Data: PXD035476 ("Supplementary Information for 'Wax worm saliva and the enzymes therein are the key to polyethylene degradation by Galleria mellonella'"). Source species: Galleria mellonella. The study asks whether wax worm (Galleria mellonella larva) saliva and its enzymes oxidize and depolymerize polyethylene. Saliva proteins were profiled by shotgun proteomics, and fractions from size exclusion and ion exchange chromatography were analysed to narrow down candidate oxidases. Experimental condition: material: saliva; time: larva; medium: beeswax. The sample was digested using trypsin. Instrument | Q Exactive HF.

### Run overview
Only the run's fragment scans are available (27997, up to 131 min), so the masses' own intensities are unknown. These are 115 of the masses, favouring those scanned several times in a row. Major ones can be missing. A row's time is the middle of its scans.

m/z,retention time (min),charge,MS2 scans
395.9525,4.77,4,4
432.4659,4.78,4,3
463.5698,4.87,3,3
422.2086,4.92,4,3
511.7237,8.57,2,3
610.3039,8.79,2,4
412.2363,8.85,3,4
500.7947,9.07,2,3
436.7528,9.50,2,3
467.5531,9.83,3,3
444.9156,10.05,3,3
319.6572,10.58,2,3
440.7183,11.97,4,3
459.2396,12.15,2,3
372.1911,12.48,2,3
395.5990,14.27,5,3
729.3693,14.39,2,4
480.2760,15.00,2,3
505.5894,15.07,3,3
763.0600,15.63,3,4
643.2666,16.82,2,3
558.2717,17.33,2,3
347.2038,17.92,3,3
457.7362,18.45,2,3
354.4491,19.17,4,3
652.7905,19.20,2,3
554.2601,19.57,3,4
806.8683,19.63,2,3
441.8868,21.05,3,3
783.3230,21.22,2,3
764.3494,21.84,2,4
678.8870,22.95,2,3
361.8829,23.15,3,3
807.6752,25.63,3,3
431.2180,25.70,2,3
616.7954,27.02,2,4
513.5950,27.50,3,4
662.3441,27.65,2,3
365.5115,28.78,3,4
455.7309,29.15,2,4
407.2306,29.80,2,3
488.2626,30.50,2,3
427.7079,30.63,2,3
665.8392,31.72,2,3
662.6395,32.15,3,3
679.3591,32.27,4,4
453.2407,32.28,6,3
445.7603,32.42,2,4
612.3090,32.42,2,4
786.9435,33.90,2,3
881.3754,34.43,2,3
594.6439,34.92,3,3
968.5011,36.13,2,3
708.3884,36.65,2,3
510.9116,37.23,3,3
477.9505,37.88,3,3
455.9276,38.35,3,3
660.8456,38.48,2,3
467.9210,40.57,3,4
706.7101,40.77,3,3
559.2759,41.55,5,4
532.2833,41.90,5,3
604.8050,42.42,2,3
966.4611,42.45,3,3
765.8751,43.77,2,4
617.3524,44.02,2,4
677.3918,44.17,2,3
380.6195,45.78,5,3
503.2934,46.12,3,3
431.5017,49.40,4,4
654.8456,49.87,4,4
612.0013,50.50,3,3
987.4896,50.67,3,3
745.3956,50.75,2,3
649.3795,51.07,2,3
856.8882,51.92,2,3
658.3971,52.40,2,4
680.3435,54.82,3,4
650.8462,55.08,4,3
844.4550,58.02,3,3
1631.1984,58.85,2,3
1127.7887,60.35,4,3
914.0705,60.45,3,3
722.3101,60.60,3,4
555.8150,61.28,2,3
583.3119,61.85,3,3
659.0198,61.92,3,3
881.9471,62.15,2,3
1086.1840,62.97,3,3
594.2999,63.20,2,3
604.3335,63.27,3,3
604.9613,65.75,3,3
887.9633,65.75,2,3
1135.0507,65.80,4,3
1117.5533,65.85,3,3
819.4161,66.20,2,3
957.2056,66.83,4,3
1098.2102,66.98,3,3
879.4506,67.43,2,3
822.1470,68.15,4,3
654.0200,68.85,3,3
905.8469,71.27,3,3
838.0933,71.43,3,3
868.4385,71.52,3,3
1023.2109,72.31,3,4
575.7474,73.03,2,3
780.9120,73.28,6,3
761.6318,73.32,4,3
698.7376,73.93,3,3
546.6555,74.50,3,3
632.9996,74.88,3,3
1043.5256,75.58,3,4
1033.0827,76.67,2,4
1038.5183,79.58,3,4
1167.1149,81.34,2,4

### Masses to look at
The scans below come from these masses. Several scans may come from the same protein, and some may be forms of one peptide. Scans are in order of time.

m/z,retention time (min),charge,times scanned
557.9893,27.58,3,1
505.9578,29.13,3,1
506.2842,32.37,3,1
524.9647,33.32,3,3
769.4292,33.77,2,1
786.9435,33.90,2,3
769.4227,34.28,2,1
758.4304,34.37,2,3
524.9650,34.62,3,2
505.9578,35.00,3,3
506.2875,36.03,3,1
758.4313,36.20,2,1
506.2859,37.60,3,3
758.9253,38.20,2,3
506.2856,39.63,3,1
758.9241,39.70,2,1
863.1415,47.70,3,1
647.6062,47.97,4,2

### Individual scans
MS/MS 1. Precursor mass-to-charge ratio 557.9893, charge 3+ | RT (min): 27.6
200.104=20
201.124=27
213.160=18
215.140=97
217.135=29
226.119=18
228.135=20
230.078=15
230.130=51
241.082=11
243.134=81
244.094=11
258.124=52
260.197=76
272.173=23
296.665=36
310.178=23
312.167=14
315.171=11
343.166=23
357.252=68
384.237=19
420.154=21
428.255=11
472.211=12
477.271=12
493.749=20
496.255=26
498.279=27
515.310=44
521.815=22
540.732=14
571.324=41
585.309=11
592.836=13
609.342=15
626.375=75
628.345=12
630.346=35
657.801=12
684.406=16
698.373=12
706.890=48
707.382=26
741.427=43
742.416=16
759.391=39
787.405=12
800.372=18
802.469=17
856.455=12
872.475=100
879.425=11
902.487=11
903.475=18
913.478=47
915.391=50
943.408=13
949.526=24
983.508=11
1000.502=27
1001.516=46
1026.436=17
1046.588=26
Matched peaks: 260.20 is y2; 802.47 is y7; 949.53 is y8; 1046.59 is y9; 384.24 is b3; 498.28 is b4; 626.38 is b5; 592.84 is b10 2+; 706.89 is b12 2+; 609.34 is b5-NH3; 477.27 is b8-H2O 2+; 698.37 is b12-NH3 2+
First choice: RLNNKPFTVNIDIK, probability 99%
Source protein: Arylphorin (LOC113516268, Q24995)

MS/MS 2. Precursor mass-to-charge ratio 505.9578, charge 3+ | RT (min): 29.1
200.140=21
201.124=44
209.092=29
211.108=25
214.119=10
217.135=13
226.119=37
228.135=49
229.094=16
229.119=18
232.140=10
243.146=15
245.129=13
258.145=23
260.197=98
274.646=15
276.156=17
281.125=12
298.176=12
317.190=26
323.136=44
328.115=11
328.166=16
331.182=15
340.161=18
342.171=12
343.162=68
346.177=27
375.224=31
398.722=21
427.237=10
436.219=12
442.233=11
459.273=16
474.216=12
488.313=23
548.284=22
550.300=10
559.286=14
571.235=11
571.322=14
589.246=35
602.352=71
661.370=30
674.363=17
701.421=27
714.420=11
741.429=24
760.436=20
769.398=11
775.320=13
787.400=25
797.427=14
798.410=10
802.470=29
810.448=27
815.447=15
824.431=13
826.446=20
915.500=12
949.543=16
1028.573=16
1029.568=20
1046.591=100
Against scan 1, the neutral mass is about 156.09 Da lighter. Recurring here: scan 1's y2, y7, y8 and y9. Moved by the same mass: that scan's b3 to 228.14 (b2 here).
Matched peaks: 260.20 is y2; 375.22 is y3; 488.31 is y4; 602.35 is y5; 701.42 is y6; 802.47 is y7; 949.54 is y8; 1046.59 is y9; 228.14 is b2; 815.45 is b7; 571.32 is b10 2+; 1029.57 is y9-NH3; 211.11 is b2-NH3; 550.30 is b5-NH3; 797.43 is b7-H2O; 798.41 is b7-NH3; 200.14 is a2; 201.12 is int(TV); 214.12 is int(VN); 217.14 is int(PF-CO); 229.09 is int(NN); 229.12 is int(ID); 243.15 is int(NK); 245.13 is int(PF); 328.17 is int(PFT-H2O); 343.16 is int(NID); 346.18 is int(PFT); 442.23 is int(VNID); 559.29 is int(PFTVN)
First choice: LNNKPFTVNIDIK, probability 99%
Source protein: Arylphorin (LOC113516268, Q24995)

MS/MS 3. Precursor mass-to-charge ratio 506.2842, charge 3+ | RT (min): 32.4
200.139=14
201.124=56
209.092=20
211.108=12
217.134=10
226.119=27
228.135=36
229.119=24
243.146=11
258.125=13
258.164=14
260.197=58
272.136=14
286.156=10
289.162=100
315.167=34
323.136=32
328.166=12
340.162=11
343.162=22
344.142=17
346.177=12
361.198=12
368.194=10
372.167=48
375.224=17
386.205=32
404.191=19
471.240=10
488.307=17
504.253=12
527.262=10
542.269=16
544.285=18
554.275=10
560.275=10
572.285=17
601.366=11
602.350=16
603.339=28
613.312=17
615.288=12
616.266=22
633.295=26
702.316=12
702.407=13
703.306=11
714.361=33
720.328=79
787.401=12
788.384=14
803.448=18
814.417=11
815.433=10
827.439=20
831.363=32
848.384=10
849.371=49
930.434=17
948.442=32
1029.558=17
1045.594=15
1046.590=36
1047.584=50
Against scan 2, this peptide measures about 0.98 Da heavier. Shared peaks include scan 2's b2, b7, y2, y3 and y4. Moved by the same mass: that scan's y5 to 603.34, y6 to 702.41, y7 to 803.45, y9 to 1047.58.
Matched peaks: 260.20 is y2; 375.22 is y3; 488.31 is y4; 603.34 is y5; 702.41 is y6; 803.45 is y7; 1047.58 is y9; 228.14 is b2; 815.43 is b7; 1029.56 is y9-H2O; 211.11 is b2-NH3; 200.14 is a2; 328.17 is int(PFT-H2O); 346.18 is int(PFT); 560.28 is int(PFTVN[Deamidated])
First choice: LNNKPFTVN[Deamidated]IDIK, probability 98%
Source protein: Arylphorin (LOC113516268, Q24995)

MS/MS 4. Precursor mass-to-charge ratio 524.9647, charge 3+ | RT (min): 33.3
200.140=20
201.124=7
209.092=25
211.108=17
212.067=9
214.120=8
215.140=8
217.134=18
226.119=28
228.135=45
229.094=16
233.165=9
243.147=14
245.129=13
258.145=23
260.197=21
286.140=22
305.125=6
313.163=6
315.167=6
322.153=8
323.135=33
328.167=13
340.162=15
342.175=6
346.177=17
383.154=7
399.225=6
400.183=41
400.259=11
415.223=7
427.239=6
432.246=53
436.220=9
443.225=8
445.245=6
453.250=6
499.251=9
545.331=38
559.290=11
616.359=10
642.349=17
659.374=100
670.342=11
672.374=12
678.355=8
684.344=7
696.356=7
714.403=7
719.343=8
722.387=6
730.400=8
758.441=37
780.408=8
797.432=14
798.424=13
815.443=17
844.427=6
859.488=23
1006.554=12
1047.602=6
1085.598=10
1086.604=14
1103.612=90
Compared with scan 2, this peptide measures about 57.02 Da heavier. Recurring here: that scan's b2, b7 and y2. Moved by the same mass: scan 2's y3 to 432.25, y4 to 545.33, y5 to 659.37, y6 to 758.44, y7 to 859.49.
Matched peaks: 260.20 is y2; 432.25 is y3; 545.33 is y4; 659.37 is y5; 758.44 is y6; 859.49 is y7; 1006.55 is y8; 1103.61 is y9; 616.36 is y10 2+; 730.40 is y12 2+; 228.14 is b2; 342.18 is b3; 815.44 is b7; 415.22 is y3-NH3; 642.35 is y5-NH3; 1085.60 is y9-H2O; 211.11 is b2-NH3; 453.25 is b4-NH3; 797.43 is b7-H2O; 798.42 is b7-NH3; 200.14 is a2; 201.12 is int(TV); 214.12 is int(VN); 217.13 is int(PF-CO); 229.09 is int(NN); 243.15 is int(NK); 245.13 is int(PF); 258.15 is int(ID[Carbamidomethyl]-CO); 286.14 is int(ID[Carbamidomethyl]); 315.17 is int(TVN); 328.17 is int(PFT-H2O); 346.18 is int(PFT); 399.23 is int(ID[Carbamidomethyl]I); 400.18 is int(NID[Carbamidomethyl]); 445.25 is int(PFTV); 499.25 is int(VNID[Carbamidomethyl]); 559.29 is int(PFTVN); 672.37 is int(PFTVNI)
First choice: LNNKPFTVNID[Carbamidomethyl]IK, probability 90%
Source protein: Arylphorin (LOC113516268, Q24995)

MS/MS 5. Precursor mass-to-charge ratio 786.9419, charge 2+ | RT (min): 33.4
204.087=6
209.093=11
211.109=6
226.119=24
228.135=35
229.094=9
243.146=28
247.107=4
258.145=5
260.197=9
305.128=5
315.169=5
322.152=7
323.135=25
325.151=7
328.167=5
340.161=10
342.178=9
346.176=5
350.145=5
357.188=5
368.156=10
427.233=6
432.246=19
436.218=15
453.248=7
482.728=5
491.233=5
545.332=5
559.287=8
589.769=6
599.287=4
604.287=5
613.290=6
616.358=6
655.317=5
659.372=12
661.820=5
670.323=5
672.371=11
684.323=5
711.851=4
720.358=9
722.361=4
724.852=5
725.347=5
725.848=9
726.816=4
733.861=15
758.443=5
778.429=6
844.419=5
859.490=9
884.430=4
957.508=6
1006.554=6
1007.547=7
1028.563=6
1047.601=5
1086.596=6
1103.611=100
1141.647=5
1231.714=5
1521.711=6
Same neutral mass as scan 4, in a different charge state and at about the same time. Shared peaks include scan 4's y3, y4, y5, y6, y7, y8, y9 and y10 2+.
Matched peaks: 260.20 is y2; 432.25 is y3; 545.33 is y4; 659.37 is y5; 758.44 is y6; 859.49 is y7; 1006.55 is y8; 1103.61 is y9; 1231.71 is y10; 616.36 is y10 2+; 228.14 is b2; 342.18 is b3; 1028.56 is b9; 1141.65 is b10; 1086.60 is y9-NH3; 211.11 is b2-NH3; 325.15 is b3-NH3; 453.25 is b4-NH3; 778.43 is precursor-NH3 2+; 229.09 is int(NN); 243.15 is int(NK); 315.17 is int(TVN); 328.17 is int(PFT-H2O); 346.18 is int(PFT); 357.19 is int(NNK); 559.29 is int(PFTVN); 672.37 is int(PFTVNI)
First choice: LNNKPFTVNID[Carbamidomethyl]IK, probability 90%
Source protein: Arylphorin (LOC113516268, Q24995)

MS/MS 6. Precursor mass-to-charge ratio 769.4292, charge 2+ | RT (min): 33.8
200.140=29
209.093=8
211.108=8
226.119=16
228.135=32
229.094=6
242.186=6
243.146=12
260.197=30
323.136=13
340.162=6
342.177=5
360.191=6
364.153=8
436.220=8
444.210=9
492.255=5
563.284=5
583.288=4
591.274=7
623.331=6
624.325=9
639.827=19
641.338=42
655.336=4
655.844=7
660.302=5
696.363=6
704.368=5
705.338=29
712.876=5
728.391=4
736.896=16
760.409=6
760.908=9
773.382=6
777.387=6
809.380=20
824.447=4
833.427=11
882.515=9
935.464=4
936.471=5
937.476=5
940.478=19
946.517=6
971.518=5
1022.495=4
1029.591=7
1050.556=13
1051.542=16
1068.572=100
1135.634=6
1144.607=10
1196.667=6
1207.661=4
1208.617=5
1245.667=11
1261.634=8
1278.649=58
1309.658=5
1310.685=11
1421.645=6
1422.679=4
Relative to scan 2, the neutral mass is about 21.99 Da heavier. The peaks in common include scan 2's b2 and y2. Shifted by that mass: that scan's y7 to 824.45, y8 to 971.52, y9 to 1068.57.
Matched peaks: 260.20 is y2; 824.45 is y7; 971.52 is y8; 1068.57 is y9; 1196.67 is y10; 712.88 is y12 2+; 228.14 is b2; 342.18 is b3; 1278.65 is b11; 639.83 is b11 2+; 696.36 is b12 2+; 242.19 is y2-H2O; 1050.56 is y9-H2O; 1051.54 is y9-NH3; 704.37 is y12-NH3 2+; 211.11 is b2-NH3; 200.14 is a2; 760.41 is precursor-H2O 2+; 760.91 is precursor-NH3 2+; 229.09 is int(NN); 243.15 is int(NK)
First choice: LNNKPFTVNIDIK + a sodium ion in place of a proton (+21.982 Da) (site open), probability 90%
Source protein: Arylphorin (LOC113516268, Q24995)

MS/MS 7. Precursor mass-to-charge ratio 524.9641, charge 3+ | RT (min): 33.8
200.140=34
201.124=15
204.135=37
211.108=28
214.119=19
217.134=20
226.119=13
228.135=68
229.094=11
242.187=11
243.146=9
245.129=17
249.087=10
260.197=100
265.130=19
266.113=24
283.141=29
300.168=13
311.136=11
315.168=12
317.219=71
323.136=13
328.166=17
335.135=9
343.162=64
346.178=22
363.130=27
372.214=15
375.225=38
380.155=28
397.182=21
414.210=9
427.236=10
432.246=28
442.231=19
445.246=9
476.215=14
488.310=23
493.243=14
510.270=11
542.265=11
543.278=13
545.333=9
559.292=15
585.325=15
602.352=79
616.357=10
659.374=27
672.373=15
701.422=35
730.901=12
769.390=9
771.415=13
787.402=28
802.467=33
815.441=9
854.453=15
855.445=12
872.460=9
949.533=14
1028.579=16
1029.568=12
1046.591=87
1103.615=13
The same neutral mass as scan 5, at another charge and at about the same time. A modification may sit on another residue here, which would move the fragments between the two sites. The peaks in common include that scan's b2, y2 and y10 2+.
Matched peaks: 260.20 is y2; 375.23 is y3; 488.31 is y4; 602.35 is y5; 701.42 is y6; 802.47 is y7; 949.53 is y8; 1046.59 is y9; 616.36 is y10 2+; 228.14 is b2; 771.42 is b6; 872.46 is b7; 242.19 is y2-H2O; 585.33 is y5-NH3; 1028.58 is y9-H2O; 1029.57 is y9-NH3; 211.11 is b2-NH3; 510.27 is b4-NH3; 854.45 is b7-H2O; 855.45 is b7-NH3; 200.14 is a2; 201.12 is int(TV); 214.12 is int(VN); 217.13 is int(PF-CO); 229.09 is int(NN); 245.13 is int(PF); 300.17 is int(NK[Carbamidomethyl]); 315.17 is int(TVN); 328.17 is int(PFT-H2O); 343.16 is int(NID); 346.18 is int(PFT); 414.21 is int(NNK[Carbamidomethyl]); 442.23 is int(VNID); 445.25 is int(PFTV); 559.29 is int(PFTVN); 672.37 is int(PFTVNI)
First choice: LNNK[Carbamidomethyl]PFTVNIDIK, probability 75%
Source protein: Arylphorin (LOC113516268, Q24995), if the peptide is right

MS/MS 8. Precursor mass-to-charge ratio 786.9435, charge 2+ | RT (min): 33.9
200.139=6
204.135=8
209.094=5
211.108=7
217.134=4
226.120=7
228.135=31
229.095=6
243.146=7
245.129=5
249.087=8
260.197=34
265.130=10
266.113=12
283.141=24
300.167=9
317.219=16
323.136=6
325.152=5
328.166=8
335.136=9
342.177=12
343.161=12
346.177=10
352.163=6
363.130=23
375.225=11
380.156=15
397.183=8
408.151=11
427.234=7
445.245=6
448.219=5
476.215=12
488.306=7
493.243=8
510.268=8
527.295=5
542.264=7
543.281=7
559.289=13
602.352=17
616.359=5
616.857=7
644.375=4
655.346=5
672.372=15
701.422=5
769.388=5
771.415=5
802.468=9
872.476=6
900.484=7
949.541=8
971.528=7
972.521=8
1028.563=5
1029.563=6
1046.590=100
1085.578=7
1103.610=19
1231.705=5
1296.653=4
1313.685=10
Same neutral mass as scan 4, at another charge. A modification may sit on another residue here, which would move the fragments between the two sites. The peaks in common include that scan's b2, b3, y2 and y10 2+.
Matched peaks: 260.20 is y2; 375.23 is y3; 488.31 is y4; 602.35 is y5; 701.42 is y6; 802.47 is y7; 949.54 is y8; 1046.59 is y9; 1231.71 is y10; 616.36 is y10 2+; 228.14 is b2; 342.18 is b3; 527.30 is b4; 771.42 is b6; 971.53 is b8; 1085.58 is b9; 1313.69 is b11; 1029.56 is y9-NH3; 211.11 is b2-NH3; 325.15 is b3-NH3; 510.27 is b4-NH3; 1296.65 is b11-NH3; 200.14 is a2; 217.13 is int(PF-CO); 229.10 is int(NN); 245.13 is int(PF); 300.17 is int(NK[Carbamidomethyl]); 328.17 is int(PFT-H2O); 343.16 is int(NID); 346.18 is int(PFT); 445.25 is int(PFTV); 559.29 is int(PFTVN); 672.37 is int(PFTVNI); 616.86 is y10 2+ M+1
First choice: LNNK[Carbamidomethyl]PFTVNIDIK, probability 90%
Source protein: Arylphorin (LOC113516268, Q24995)

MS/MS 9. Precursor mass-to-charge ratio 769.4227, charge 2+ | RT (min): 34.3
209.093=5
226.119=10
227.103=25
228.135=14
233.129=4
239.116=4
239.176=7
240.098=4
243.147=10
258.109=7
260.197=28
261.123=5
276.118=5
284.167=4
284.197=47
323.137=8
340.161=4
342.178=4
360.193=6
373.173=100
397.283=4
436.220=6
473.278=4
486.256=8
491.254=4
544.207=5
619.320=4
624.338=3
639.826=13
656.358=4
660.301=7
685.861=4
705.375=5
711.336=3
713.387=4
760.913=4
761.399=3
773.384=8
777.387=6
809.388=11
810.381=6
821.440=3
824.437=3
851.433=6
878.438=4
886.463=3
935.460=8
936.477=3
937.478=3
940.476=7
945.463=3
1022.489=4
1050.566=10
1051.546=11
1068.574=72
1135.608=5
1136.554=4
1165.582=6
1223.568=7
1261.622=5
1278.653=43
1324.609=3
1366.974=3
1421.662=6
Same precursor as scan 6. The peaks in common include that scan's b2, b3, b11, b11 2+, y2, y7 and y9.
Matched peaks: 260.20 is y2; 624.34 is y5; 824.44 is y7; 486.26 is y8 2+; 1068.57 is y9; 228.14 is b2; 342.18 is b3; 1278.65 is b11; 639.83 is b11 2+; 1050.57 is y9-H2O; 1051.55 is y9-NH3; 1261.62 is b11-NH3; 760.91 is precursor-NH3 2+
First choice: LNNKPFTVNIDIK with a sodium ion in place of a proton (+21.982 Da); the site is not settled, probability 90%
Source protein: Arylphorin (LOC113516268, Q24995)

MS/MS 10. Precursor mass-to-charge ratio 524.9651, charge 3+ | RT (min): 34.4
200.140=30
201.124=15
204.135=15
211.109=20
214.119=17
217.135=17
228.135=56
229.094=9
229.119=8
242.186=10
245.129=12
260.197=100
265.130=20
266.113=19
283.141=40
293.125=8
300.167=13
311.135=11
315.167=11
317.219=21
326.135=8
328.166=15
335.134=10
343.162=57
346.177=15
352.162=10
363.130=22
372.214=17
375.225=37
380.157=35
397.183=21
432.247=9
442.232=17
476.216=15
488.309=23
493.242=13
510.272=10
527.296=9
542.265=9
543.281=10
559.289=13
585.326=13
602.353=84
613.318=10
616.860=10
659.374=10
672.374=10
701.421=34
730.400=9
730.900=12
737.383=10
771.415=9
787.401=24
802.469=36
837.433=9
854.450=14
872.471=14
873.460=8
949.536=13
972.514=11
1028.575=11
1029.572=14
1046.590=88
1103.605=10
The same neutral mass as scan 8, at another charge and at about the same time. The peaks in common include that scan's y2, y3, y4, y5, y6, y7, y8 and y9.
Matched peaks: 260.20 is y2; 375.23 is y3; 488.31 is y4; 602.35 is y5; 701.42 is y6; 802.47 is y7; 949.54 is y8; 1046.59 is y9; 730.40 is y12 2+; 228.14 is b2; 527.30 is b4; 771.42 is b6; 872.47 is b7; 242.19 is y2-H2O; 585.33 is y5-NH3; 1028.58 is y9-H2O; 1029.57 is y9-NH3; 211.11 is b2-NH3; 510.27 is b4-NH3; 854.45 is b7-H2O; 200.14 is a2; 201.12 is int(TV); 214.12 is int(VN); 217.14 is int(PF-CO); 229.09 is int(NN); 229.12 is int(ID); 245.13 is int(PF); 300.17 is int(NK[Carbamidomethyl]); 315.17 is int(TVN); 328.17 is int(PFT-H2O); 343.16 is int(NID); 346.18 is int(PFT); 442.23 is int(VNID); 559.29 is int(PFTVN); 672.37 is int(PFTVNI); 730.90 is y12 2+ M+1
First choice: LNNK[Carbamidomethyl]PFTVNIDIK, probability 75%
Source protein: Arylphorin (LOC113516268, Q24995), if the peptide is right

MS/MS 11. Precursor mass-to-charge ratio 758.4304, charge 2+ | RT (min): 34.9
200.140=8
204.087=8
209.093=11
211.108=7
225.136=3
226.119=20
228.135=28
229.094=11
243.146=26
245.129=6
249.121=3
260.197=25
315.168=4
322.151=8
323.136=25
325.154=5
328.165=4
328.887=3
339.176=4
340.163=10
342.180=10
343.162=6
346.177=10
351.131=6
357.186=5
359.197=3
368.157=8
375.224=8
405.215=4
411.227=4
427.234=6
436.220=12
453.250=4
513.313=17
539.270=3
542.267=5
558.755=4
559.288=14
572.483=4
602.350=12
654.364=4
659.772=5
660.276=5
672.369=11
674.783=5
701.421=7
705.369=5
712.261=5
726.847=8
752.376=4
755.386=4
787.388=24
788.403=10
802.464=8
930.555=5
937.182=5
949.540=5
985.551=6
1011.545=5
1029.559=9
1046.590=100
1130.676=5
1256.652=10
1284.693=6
The same neutral mass as scan 2, in a different charge state, but 6 min later. The peaks in common include scan 2's b2, y2, y3, y5, y6, y7, y8 and y9.
Matched peaks: 260.20 is y2; 375.22 is y3; 602.35 is y5; 701.42 is y6; 802.46 is y7; 949.54 is y8; 1046.59 is y9; 228.14 is b2; 342.18 is b3; 1256.65 is b11; 1029.56 is y9-NH3; 211.11 is b2-NH3; 325.15 is b3-NH3; 453.25 is b4-NH3; 200.14 is a2; 229.09 is int(NN); 243.15 is int(NK); 245.13 is int(PF); 315.17 is int(TVN); 328.17 is int(PFT-H2O); 343.16 is int(NID); 346.18 is int(PFT); 357.19 is int(NNK); 559.29 is int(PFTVN); 672.37 is int(PFTVNI)
First choice: LNNKPFTVNIDIK, probability 99%
Source protein: Arylphorin (LOC113516268, Q24995)

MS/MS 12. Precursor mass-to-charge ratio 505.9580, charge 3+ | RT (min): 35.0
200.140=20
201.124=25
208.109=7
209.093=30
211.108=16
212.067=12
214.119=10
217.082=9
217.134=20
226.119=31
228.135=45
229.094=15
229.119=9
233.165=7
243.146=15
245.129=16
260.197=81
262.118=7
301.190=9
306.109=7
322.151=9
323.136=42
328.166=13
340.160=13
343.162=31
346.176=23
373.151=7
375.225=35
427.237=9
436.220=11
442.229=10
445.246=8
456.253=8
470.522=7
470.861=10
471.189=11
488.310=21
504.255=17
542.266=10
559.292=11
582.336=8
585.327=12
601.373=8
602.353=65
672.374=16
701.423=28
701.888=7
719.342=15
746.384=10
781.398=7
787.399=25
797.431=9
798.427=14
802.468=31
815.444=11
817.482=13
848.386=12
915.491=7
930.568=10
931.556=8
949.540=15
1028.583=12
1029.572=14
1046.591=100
The same precursor as scan 2, but 6 min later. Recurring here: that scan's y2, y3, y4, y5, y6, y7, y8 and y9.
Matched peaks: 260.20 is y2; 375.23 is y3; 488.31 is y4; 602.35 is y5; 701.42 is y6; 802.47 is y7; 949.54 is y8; 1046.59 is y9; 701.89 is y12 2+; 228.14 is b2; 815.44 is b7; 585.33 is y5-NH3; 1028.58 is y9-H2O; 1029.57 is y9-NH3; 211.11 is b2-NH3; 797.43 is b7-H2O; 200.14 is a2; 201.12 is int(TV); 214.12 is int(VN); 217.13 is int(PF-CO); 229.09 is int(NN); 229.12 is int(ID); 243.15 is int(NK); 245.13 is int(PF); 328.17 is int(PFT-H2O); 343.16 is int(NID); 346.18 is int(PFT); 442.23 is int(VNID); 445.25 is int(PFTV); 559.29 is int(PFTVN); 672.37 is int(PFTVNI)
First choice: LNNKPFTVNIDIK, probability 99%
Source protein: Arylphorin (LOC113516268, Q24995)

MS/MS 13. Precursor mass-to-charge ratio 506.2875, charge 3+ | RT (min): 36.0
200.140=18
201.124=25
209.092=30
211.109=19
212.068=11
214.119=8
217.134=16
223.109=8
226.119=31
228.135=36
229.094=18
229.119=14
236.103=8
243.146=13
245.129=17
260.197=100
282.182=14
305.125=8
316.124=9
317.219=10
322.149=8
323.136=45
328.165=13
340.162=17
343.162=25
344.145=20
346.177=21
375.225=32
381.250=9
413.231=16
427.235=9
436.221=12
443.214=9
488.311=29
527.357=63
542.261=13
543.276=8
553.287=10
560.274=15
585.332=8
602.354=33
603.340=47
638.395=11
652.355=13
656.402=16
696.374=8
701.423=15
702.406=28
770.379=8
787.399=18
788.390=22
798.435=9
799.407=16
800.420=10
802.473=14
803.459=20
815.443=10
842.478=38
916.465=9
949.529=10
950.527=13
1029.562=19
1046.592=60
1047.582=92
The same precursor as scan 3, but 4 min later. Shared peaks include that scan's b7, y2, y3, y4, y5, y6, y7 and y9.
Matched peaks: 260.20 is y2; 375.23 is y3; 488.31 is y4; 603.34 is y5; 702.41 is y6; 803.46 is y7; 950.53 is y8; 1047.58 is y9; 228.14 is b2; 815.44 is b7; 585.33 is y5-H2O; 1029.56 is y9-H2O; 211.11 is b2-NH3; 696.37 is b6-H2O; 200.14 is a2; 328.17 is int(PFT-H2O); 344.15 is int(N[Deamidated]ID); 346.18 is int(PFT); 443.21 is int(VN[Deamidated]ID); 560.27 is int(PFTVN[Deamidated])
First choice: LNNKPFTVN[Deamidated]IDIK, probability 90%
Source protein: Arylphorin (LOC113516268, Q24995)

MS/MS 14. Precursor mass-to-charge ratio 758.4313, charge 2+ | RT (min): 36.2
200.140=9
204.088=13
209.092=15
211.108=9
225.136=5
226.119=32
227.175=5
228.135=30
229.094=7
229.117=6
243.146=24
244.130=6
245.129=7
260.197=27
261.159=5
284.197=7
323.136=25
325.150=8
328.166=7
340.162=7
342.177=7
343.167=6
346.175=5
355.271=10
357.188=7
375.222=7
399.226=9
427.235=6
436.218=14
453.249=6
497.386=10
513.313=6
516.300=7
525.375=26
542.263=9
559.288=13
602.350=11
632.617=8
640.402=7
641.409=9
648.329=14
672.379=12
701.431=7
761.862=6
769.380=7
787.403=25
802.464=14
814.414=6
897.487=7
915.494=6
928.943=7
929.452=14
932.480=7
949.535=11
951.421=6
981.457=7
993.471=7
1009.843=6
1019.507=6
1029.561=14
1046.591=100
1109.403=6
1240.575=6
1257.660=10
Same precursor as scan 11. The peaks in common include that scan's b3, y2, y3, y5, y6, y7, y8 and y9.
Matched peaks: 260.20 is y2; 375.22 is y3; 602.35 is y5; 701.43 is y6; 802.46 is y7; 949.54 is y8; 1046.59 is y9; 228.14 is b2; 342.18 is b3; 1029.56 is y9-NH3; 211.11 is b2-NH3; 325.15 is b3-NH3; 453.25 is b4-NH3; 399.23 is b7-H2O 2+; 897.49 is b8-NH3; 200.14 is a2; 328.17 is int(PFT-H2O); 346.18 is int(PFT); 357.19 is int(NNK); 559.29 is int(PFTVN)
First choice: LNNKPFTVNIDIK, probability 99%
Source protein: Arylphorin (LOC113516268, Q24995)

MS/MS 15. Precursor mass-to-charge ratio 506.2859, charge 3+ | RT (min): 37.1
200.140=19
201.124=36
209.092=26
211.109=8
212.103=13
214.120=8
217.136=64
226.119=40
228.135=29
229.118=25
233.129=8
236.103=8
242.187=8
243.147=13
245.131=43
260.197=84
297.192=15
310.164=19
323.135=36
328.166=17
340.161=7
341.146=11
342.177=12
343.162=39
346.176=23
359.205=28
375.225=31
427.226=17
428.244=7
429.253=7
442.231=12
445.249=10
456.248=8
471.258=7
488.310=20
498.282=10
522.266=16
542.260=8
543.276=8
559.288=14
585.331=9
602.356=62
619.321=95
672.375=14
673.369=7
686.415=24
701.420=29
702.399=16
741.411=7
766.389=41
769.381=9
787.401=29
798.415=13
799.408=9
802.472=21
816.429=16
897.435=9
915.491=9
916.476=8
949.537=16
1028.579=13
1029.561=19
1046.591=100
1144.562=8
The same precursor as scan 13. A modification may sit on another residue here, which would move the fragments between the two sites. Shared peaks include that scan's b2, y2, y3 and y4.
Matched peaks: 260.20 is y2; 375.23 is y3; 488.31 is y4; 602.36 is y5; 701.42 is y6; 802.47 is y7; 949.54 is y8; 1046.59 is y9; 228.14 is b2; 343.16 is b3; 471.26 is b4; 816.43 is b7; 915.49 is b8; 242.19 is y2-H2O; 585.33 is y5-NH3; 1028.58 is y9-H2O; 1029.56 is y9-NH3; 211.11 is b2-NH3; 798.42 is b7-H2O; 799.41 is b7-NH3; 200.14 is a2; 328.17 is int(PFT-H2O); 346.18 is int(PFT); 442.23 is int(VNID); 445.25 is int(PFTV); 456.25 is int(NIDI); 559.29 is int(PFTVN); 672.38 is int(PFTVNI)
First choice: LNN[Deamidated]KPFTVNIDIK, probability 65% / LN[Deamidated]NKPFTVNIDIK, probability 15%
Source protein: Arylphorin (LOC113516268, Q24995), if the peptide is right

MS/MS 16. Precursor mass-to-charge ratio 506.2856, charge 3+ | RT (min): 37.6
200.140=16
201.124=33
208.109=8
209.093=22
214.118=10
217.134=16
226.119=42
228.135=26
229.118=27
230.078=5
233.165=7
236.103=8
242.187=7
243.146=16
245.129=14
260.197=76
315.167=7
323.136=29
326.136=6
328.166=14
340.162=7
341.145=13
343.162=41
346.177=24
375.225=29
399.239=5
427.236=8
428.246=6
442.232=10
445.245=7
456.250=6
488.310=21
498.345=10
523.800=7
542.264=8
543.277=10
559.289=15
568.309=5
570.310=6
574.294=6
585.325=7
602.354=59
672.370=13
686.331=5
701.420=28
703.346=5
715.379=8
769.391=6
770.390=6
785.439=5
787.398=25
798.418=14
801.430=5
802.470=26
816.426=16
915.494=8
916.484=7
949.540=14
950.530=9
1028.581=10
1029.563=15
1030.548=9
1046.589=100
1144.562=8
Same precursor as scan 3, but 5 min later. A modification may sit on another residue here, which would move the fragments between the two sites. Recurring here: scan 3's y2, y3 and y4.
Matched peaks: 260.20 is y2; 375.23 is y3; 488.31 is y4; 602.35 is y5; 701.42 is y6; 802.47 is y7; 949.54 is y8; 1046.59 is y9; 523.80 is y9 2+; 229.12 is b2; 343.16 is b3; 568.31 is b5; 715.38 is b6; 816.43 is b7; 915.49 is b8; 242.19 is y2-H2O; 585.33 is y5-NH3; 785.44 is y7-NH3; 1028.58 is y9-H2O; 1029.56 is y9-NH3; 326.14 is b3-NH3; 798.42 is b7-H2O; 201.12 is a2; 315.17 is a3; 200.14 is int(NI-CO); 214.12 is int(VN); 217.13 is int(PF-CO); 228.14 is int(NI); 230.08 is int(N[Deamidated]N); 243.15 is int(NK); 245.13 is int(PF); 328.17 is int(PFT-H2O); 346.18 is int(PFT); 442.23 is int(VNID); 445.25 is int(PFTV); 456.25 is int(NIDI); 559.29 is int(PFTVN); 672.37 is int(PFTVNI)
First choice: LN[Deamidated]NKPFTVNIDIK, probability 50% / LNN[Deamidated]KPFTVNIDIK, probability 45%
Source protein: Arylphorin (LOC113516268, Q24995)

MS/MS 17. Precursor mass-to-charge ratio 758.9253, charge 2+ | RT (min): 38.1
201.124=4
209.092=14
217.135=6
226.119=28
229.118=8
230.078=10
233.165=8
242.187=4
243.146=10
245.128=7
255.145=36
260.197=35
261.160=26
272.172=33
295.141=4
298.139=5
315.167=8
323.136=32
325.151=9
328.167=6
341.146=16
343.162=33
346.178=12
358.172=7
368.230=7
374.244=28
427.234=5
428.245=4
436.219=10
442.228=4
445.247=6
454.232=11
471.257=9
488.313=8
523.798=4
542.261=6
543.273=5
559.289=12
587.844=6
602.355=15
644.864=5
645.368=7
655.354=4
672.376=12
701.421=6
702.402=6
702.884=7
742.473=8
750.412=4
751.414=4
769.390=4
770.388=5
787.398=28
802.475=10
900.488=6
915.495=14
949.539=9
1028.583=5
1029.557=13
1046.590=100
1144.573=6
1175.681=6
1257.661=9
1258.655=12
Against scan 12, the neutral mass is about 0.98 Da heavier. Recurring here: scan 12's y2, y4, y5, y6, y7, y8 and y9. Shifted by that mass: that scan's b2 to 229.12.
Matched peaks: 260.20 is y2; 488.31 is y4; 602.36 is y5; 701.42 is y6; 802.48 is y7; 949.54 is y8; 1046.59 is y9; 523.80 is y9 2+; 587.84 is y10 2+; 644.86 is y11 2+; 229.12 is b2; 343.16 is b3; 471.26 is b4; 915.50 is b8; 1257.66 is b11; 242.19 is y2-H2O; 1028.58 is y9-H2O; 325.15 is b3-H2O; 454.23 is b4-NH3; 201.12 is a2; 315.17 is a3; 750.41 is precursor-NH3 2+; 217.14 is int(PF-CO); 230.08 is int(N[Deamidated]N); 243.15 is int(NK); 245.13 is int(PF); 328.17 is int(PFT-H2O); 346.18 is int(PFT); 358.17 is int(N[Deamidated]NK); 442.23 is int(VNID); 445.25 is int(PFTV); 559.29 is int(PFTVN); 672.38 is int(PFTVNI); 645.37 is y11 2+ M+1; 1258.66 is b11 M+1
First choice: LN[Deamidated]NKPFTVNIDIK, probability 98%
Source protein: Arylphorin (LOC113516268, Q24995)

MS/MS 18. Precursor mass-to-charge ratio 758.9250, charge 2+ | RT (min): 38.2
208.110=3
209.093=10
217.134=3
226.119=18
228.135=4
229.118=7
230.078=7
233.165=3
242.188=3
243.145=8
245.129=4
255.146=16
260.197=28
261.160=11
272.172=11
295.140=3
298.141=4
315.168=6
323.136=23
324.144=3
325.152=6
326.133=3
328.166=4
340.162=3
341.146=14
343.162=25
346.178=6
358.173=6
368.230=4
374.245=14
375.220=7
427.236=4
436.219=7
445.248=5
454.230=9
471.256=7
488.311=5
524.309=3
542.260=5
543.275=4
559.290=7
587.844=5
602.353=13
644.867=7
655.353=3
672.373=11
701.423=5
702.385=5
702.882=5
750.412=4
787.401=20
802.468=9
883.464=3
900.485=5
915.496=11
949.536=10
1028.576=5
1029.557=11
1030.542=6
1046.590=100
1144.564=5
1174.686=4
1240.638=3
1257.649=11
The same precursor as scan 17 and at about the same time. The peaks in common include that scan's y4, y5, y6, y7, y8, y9, y10 2+ and y11 2+.
Matched peaks: 260.20 is y2; 375.22 is y3; 488.31 is y4; 602.35 is y5; 701.42 is y6; 802.47 is y7; 949.54 is y8; 1046.59 is y9; 1174.69 is y10; 587.84 is y10 2+; 644.87 is y11 2+; 702.39 is y12 2+; 229.12 is b2; 343.16 is b3; 471.26 is b4; 915.50 is b8; 1257.65 is b11; 242.19 is y2-H2O; 1028.58 is y9-H2O; 1029.56 is y9-NH3; 325.15 is b3-H2O; 326.13 is b3-NH3; 454.23 is b4-NH3; 315.17 is a3; 750.41 is precursor-NH3 2+; 217.13 is int(PF-CO); 228.14 is int(NI); 230.08 is int(N[Deamidated]N); 243.15 is int(NK); 245.13 is int(PF); 328.17 is int(PFT-H2O); 346.18 is int(PFT); 358.17 is int(N[Deamidated]NK); 445.25 is int(PFTV); 559.29 is int(PFTVN); 672.37 is int(PFTVNI); 702.88 is y12 2+ M+1
First choice: LN[Deamidated]NKPFTVNIDIK, probability 95%
Source protein: Arylphorin (LOC113516268, Q24995)

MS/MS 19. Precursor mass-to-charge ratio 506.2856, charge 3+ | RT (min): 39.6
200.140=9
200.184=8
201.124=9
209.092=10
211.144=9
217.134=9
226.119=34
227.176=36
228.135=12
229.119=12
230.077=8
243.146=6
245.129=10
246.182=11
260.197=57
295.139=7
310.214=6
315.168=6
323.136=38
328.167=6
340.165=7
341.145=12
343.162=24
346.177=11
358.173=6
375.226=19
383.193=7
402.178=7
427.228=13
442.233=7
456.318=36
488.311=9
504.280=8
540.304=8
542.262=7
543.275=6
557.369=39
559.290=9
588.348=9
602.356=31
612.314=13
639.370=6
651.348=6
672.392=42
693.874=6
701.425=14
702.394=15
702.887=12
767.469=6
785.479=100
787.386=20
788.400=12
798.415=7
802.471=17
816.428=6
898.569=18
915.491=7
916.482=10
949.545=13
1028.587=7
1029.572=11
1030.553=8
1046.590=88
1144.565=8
The same neutral mass as scan 18, at another charge. A modification may sit on another residue here, which would move the fragments between the two sites. Recurring here: that scan's y2, y3, y4, y5, y6, y7, y8 and y9.
Matched peaks: 260.20 is y2; 375.23 is y3; 488.31 is y4; 602.36 is y5; 701.43 is y6; 802.47 is y7; 949.55 is y8; 1046.59 is y9; 228.14 is b2; 343.16 is b3; 816.43 is b7; 915.49 is b8; 1028.59 is y9-H2O; 1029.57 is y9-NH3; 693.87 is y12-NH3 2+; 798.42 is b7-H2O; 200.14 is a2; 315.17 is a3; 328.17 is int(PFT-H2O); 346.18 is int(PFT); 358.17 is int(NN[Deamidated]K); 442.23 is int(VNID); 559.29 is int(PFTVN)
First choice: LNN[Deamidated]KPFTVNIDIK, probability 60% / LN[Deamidated]NKPFTVNIDIK, probability 40%
Source protein: Arylphorin (LOC113516268, Q24995)

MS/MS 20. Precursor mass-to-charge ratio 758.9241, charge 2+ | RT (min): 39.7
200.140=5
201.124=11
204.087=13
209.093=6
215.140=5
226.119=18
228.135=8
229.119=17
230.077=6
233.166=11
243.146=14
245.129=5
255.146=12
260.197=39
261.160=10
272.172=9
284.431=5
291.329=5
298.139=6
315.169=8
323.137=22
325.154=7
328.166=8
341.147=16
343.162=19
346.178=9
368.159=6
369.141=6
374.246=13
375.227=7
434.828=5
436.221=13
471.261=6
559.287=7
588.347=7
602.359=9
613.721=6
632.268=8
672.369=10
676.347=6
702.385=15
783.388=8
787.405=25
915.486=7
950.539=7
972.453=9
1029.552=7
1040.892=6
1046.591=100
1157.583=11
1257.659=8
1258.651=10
The same precursor as scan 18. The peaks in common include scan 18's b4, b8, b11, y2, y3, y5, y9 and y12 2+.
Matched peaks: 260.20 is y2; 375.23 is y3; 602.36 is y5; 1046.59 is y9; 702.39 is y12 2+; 229.12 is b2; 343.16 is b3; 471.26 is b4; 915.49 is b8; 1029.55 is b9; 1257.66 is b11; 325.15 is b3-H2O; 201.12 is a2; 315.17 is a3; 200.14 is int(NI-CO); 228.14 is int(NI); 230.08 is int(N[Deamidated]N); 243.15 is int(NK); 245.13 is int(PF); 328.17 is int(PFT-H2O); 346.18 is int(PFT); 559.29 is int(PFTVN); 1258.65 is b11 M+1
First choice: LN[Deamidated]NKPFTVNIDIK, probability 65% / LNN[Deamidated]KPFTVNIDIK, probability 30%
Source protein: Arylphorin (LOC113516268, Q24995)

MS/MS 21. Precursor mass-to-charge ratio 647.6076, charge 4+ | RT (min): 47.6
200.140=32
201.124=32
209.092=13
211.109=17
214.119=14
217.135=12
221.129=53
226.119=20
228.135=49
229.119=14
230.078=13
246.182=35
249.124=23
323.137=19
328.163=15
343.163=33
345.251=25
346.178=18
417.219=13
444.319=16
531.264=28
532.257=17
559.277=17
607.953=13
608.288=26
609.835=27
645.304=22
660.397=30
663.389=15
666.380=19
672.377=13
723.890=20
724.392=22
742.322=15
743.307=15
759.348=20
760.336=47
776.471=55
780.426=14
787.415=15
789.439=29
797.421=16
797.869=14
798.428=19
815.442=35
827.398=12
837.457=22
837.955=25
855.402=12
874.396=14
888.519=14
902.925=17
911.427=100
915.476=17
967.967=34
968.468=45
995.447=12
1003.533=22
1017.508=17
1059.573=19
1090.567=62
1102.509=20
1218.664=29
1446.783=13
Against scan 4, the neutral mass is about 1014.53 Da heavier. Shared peaks include that scan's b2 and b7. Shifted by that mass: that scan's y3 to 1446.78 (y13 here).
Matched peaks: 246.18 is y2; 345.25 is y3; 444.32 is y4; 660.40 is y6; 789.44 is y7; 1003.53 is y9; 1090.57 is y10; 1218.66 is y11; 609.84 is y11 2+; 666.38 is y12 2+; 1446.78 is y13; 723.89 is y13 2+; 780.43 is y14 2+; 837.46 is y15 2+; 1059.57 is y19 2+; 228.14 is b2; 815.44 is b7; 211.11 is b2-NH3; 200.14 is a2; 343.16 is int(NID); 346.18 is int(PFT); 672.38 is int(PFTVNI); 724.39 is y13 2+ M+1; 837.96 is y15 2+ M+1
First choice: LNNKPFTVNIDIKSDVESEVVVK, probability 99%
Source protein: Arylphorin (LOC113516268, Q24995)

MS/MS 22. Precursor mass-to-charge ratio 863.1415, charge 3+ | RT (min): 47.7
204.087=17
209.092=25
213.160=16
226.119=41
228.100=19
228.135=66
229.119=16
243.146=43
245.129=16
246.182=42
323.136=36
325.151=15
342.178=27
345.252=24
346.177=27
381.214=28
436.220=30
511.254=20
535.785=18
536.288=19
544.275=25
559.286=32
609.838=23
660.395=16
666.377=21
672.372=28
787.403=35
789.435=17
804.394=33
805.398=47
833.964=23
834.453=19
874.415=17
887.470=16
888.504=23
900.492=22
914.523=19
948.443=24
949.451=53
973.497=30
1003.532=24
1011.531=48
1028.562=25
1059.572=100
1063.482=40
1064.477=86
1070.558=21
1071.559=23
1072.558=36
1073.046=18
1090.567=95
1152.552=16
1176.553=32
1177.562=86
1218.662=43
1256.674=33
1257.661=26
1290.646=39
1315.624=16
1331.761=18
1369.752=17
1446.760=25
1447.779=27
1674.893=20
The same neutral mass as scan 21, at another charge and at about the same time. Shared peaks include scan 21's y7, y9, y10, y11, y11 2+, y12 2+, y13 and y19 2+.
Matched peaks: 246.18 is y2; 345.25 is y3; 660.40 is y6; 789.44 is y7; 888.50 is y8; 1003.53 is y9; 1090.57 is y10; 1218.66 is y11; 609.84 is y11 2+; 1331.76 is y12; 666.38 is y12 2+; 1446.76 is y13; 1059.57 is y19 2+; 228.14 is b2; 342.18 is b3; 914.52 is b8; 1028.56 is b9; 1256.67 is b11; 1369.75 is b12; 1072.56 is b19 2+; 325.15 is b3-NH3; 1011.53 is b9-NH3; 346.18 is int(PFT); 559.29 is int(PFTVN); 672.37 is int(PFTVNI)
First choice: LNNKPFTVNIDIKSDVESEVVVK, probability 99%
Source protein: Arylphorin (LOC113516268, Q24995)

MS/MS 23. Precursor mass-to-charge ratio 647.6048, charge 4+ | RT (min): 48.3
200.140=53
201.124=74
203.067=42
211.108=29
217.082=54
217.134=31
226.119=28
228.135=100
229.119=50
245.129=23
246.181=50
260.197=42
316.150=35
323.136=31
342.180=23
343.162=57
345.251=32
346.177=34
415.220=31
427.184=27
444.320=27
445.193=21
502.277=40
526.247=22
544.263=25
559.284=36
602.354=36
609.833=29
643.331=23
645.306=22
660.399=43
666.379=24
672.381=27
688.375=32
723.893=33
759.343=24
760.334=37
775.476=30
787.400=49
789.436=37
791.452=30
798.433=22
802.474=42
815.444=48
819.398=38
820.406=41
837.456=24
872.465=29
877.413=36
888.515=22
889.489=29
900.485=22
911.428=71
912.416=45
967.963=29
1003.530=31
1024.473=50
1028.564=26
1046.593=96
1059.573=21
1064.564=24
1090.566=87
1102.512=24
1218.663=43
The same precursor as scan 21. Shared peaks include that scan's y9, y10, y11, y11 2+, y12 2+, y13 2+, y15 2+ and y19 2+.
Matched peaks: 246.18 is y2; 345.25 is y3; 444.32 is y4; 660.40 is y6; 789.44 is y7; 888.52 is y8; 1003.53 is y9; 502.28 is y9 2+; 1090.57 is y10; 1218.66 is y11; 609.83 is y11 2+; 666.38 is y12 2+; 723.89 is y13 2+; 837.46 is y15 2+; 1059.57 is y19 2+; 228.14 is b2; 342.18 is b3; 815.44 is b7; 1028.56 is b9; 211.11 is b2-NH3; 200.14 is a2; 316.15 is int(VES); 343.16 is int(NID); 346.18 is int(PFT); 415.22 is int(SEVV); 445.19 is int(VESE)
First choice: LNNKPFTVNIDIKSDVESEVVVK, probability 99%
Source protein: Arylphorin (LOC113516268, Q24995)

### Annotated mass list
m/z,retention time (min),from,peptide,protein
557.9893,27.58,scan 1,RLNNKPFTVNIDIK,LOC113516268
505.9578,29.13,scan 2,LNNKPFTVNIDIK,LOC113516268
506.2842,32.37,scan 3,LNNKPFTVN[Deamidated]IDIK,LOC113516268
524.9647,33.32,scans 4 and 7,LNNKPFTVNID[Carbamidomethyl]IK,LOC113516268
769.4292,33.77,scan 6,LNNKPFTVNIDIK + a sodium ion in place of a proton (+21.982 Da) (site open),LOC113516268
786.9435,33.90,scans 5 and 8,LNNK[Carbamidomethyl]PFTVNIDIK,LOC113516268
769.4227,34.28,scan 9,LNNKPFTVNIDIK with a sodium ion in place of a proton (+21.982 Da) (unlocalised),LOC113516268
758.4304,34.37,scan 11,LNNKPFTVNIDIK,LOC113516268
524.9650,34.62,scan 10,LNNK[Carbamidomethyl]PFTVNIDIK (uncertain),"LOC113516268, if the peptide is right"
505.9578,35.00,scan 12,LNNKPFTVNIDIK,LOC113516268
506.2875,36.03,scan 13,LNNKPFTVN[Deamidated]IDIK,LOC113516268
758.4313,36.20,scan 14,LNNKPFTVNIDIK,LOC113516268
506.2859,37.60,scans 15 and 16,LNN[Deamidated]KPFTVNIDIK (uncertain),"LOC113516268, if the peptide is right"
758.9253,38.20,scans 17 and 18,LN[Deamidated]NKPFTVNIDIK,LOC113516268
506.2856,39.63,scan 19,LNN[Deamidated]KPFTVNIDIK (site uncertain),LOC113516268
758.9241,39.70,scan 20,LN[Deamidated]NKPFTVNIDIK (site uncertain),LOC113516268
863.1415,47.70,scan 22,LNNKPFTVNIDIKSDVESEVVVK,LOC113516268
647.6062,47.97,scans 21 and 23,LNNKPFTVNIDIKSDVESEVVVK,LOC113516268

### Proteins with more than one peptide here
- Scans 1, 2, 3, 4, 5, 6, 8, 9, 11, 12, 13, 14, 16, 17, 18, 19, 20, 21, 22 and 23: 3 peptides of Arylphorin (LOC113516268, Q24995). These scans cover residues 506-529 of its 702 residues. Scans 7, 10 and 15 may belong here too.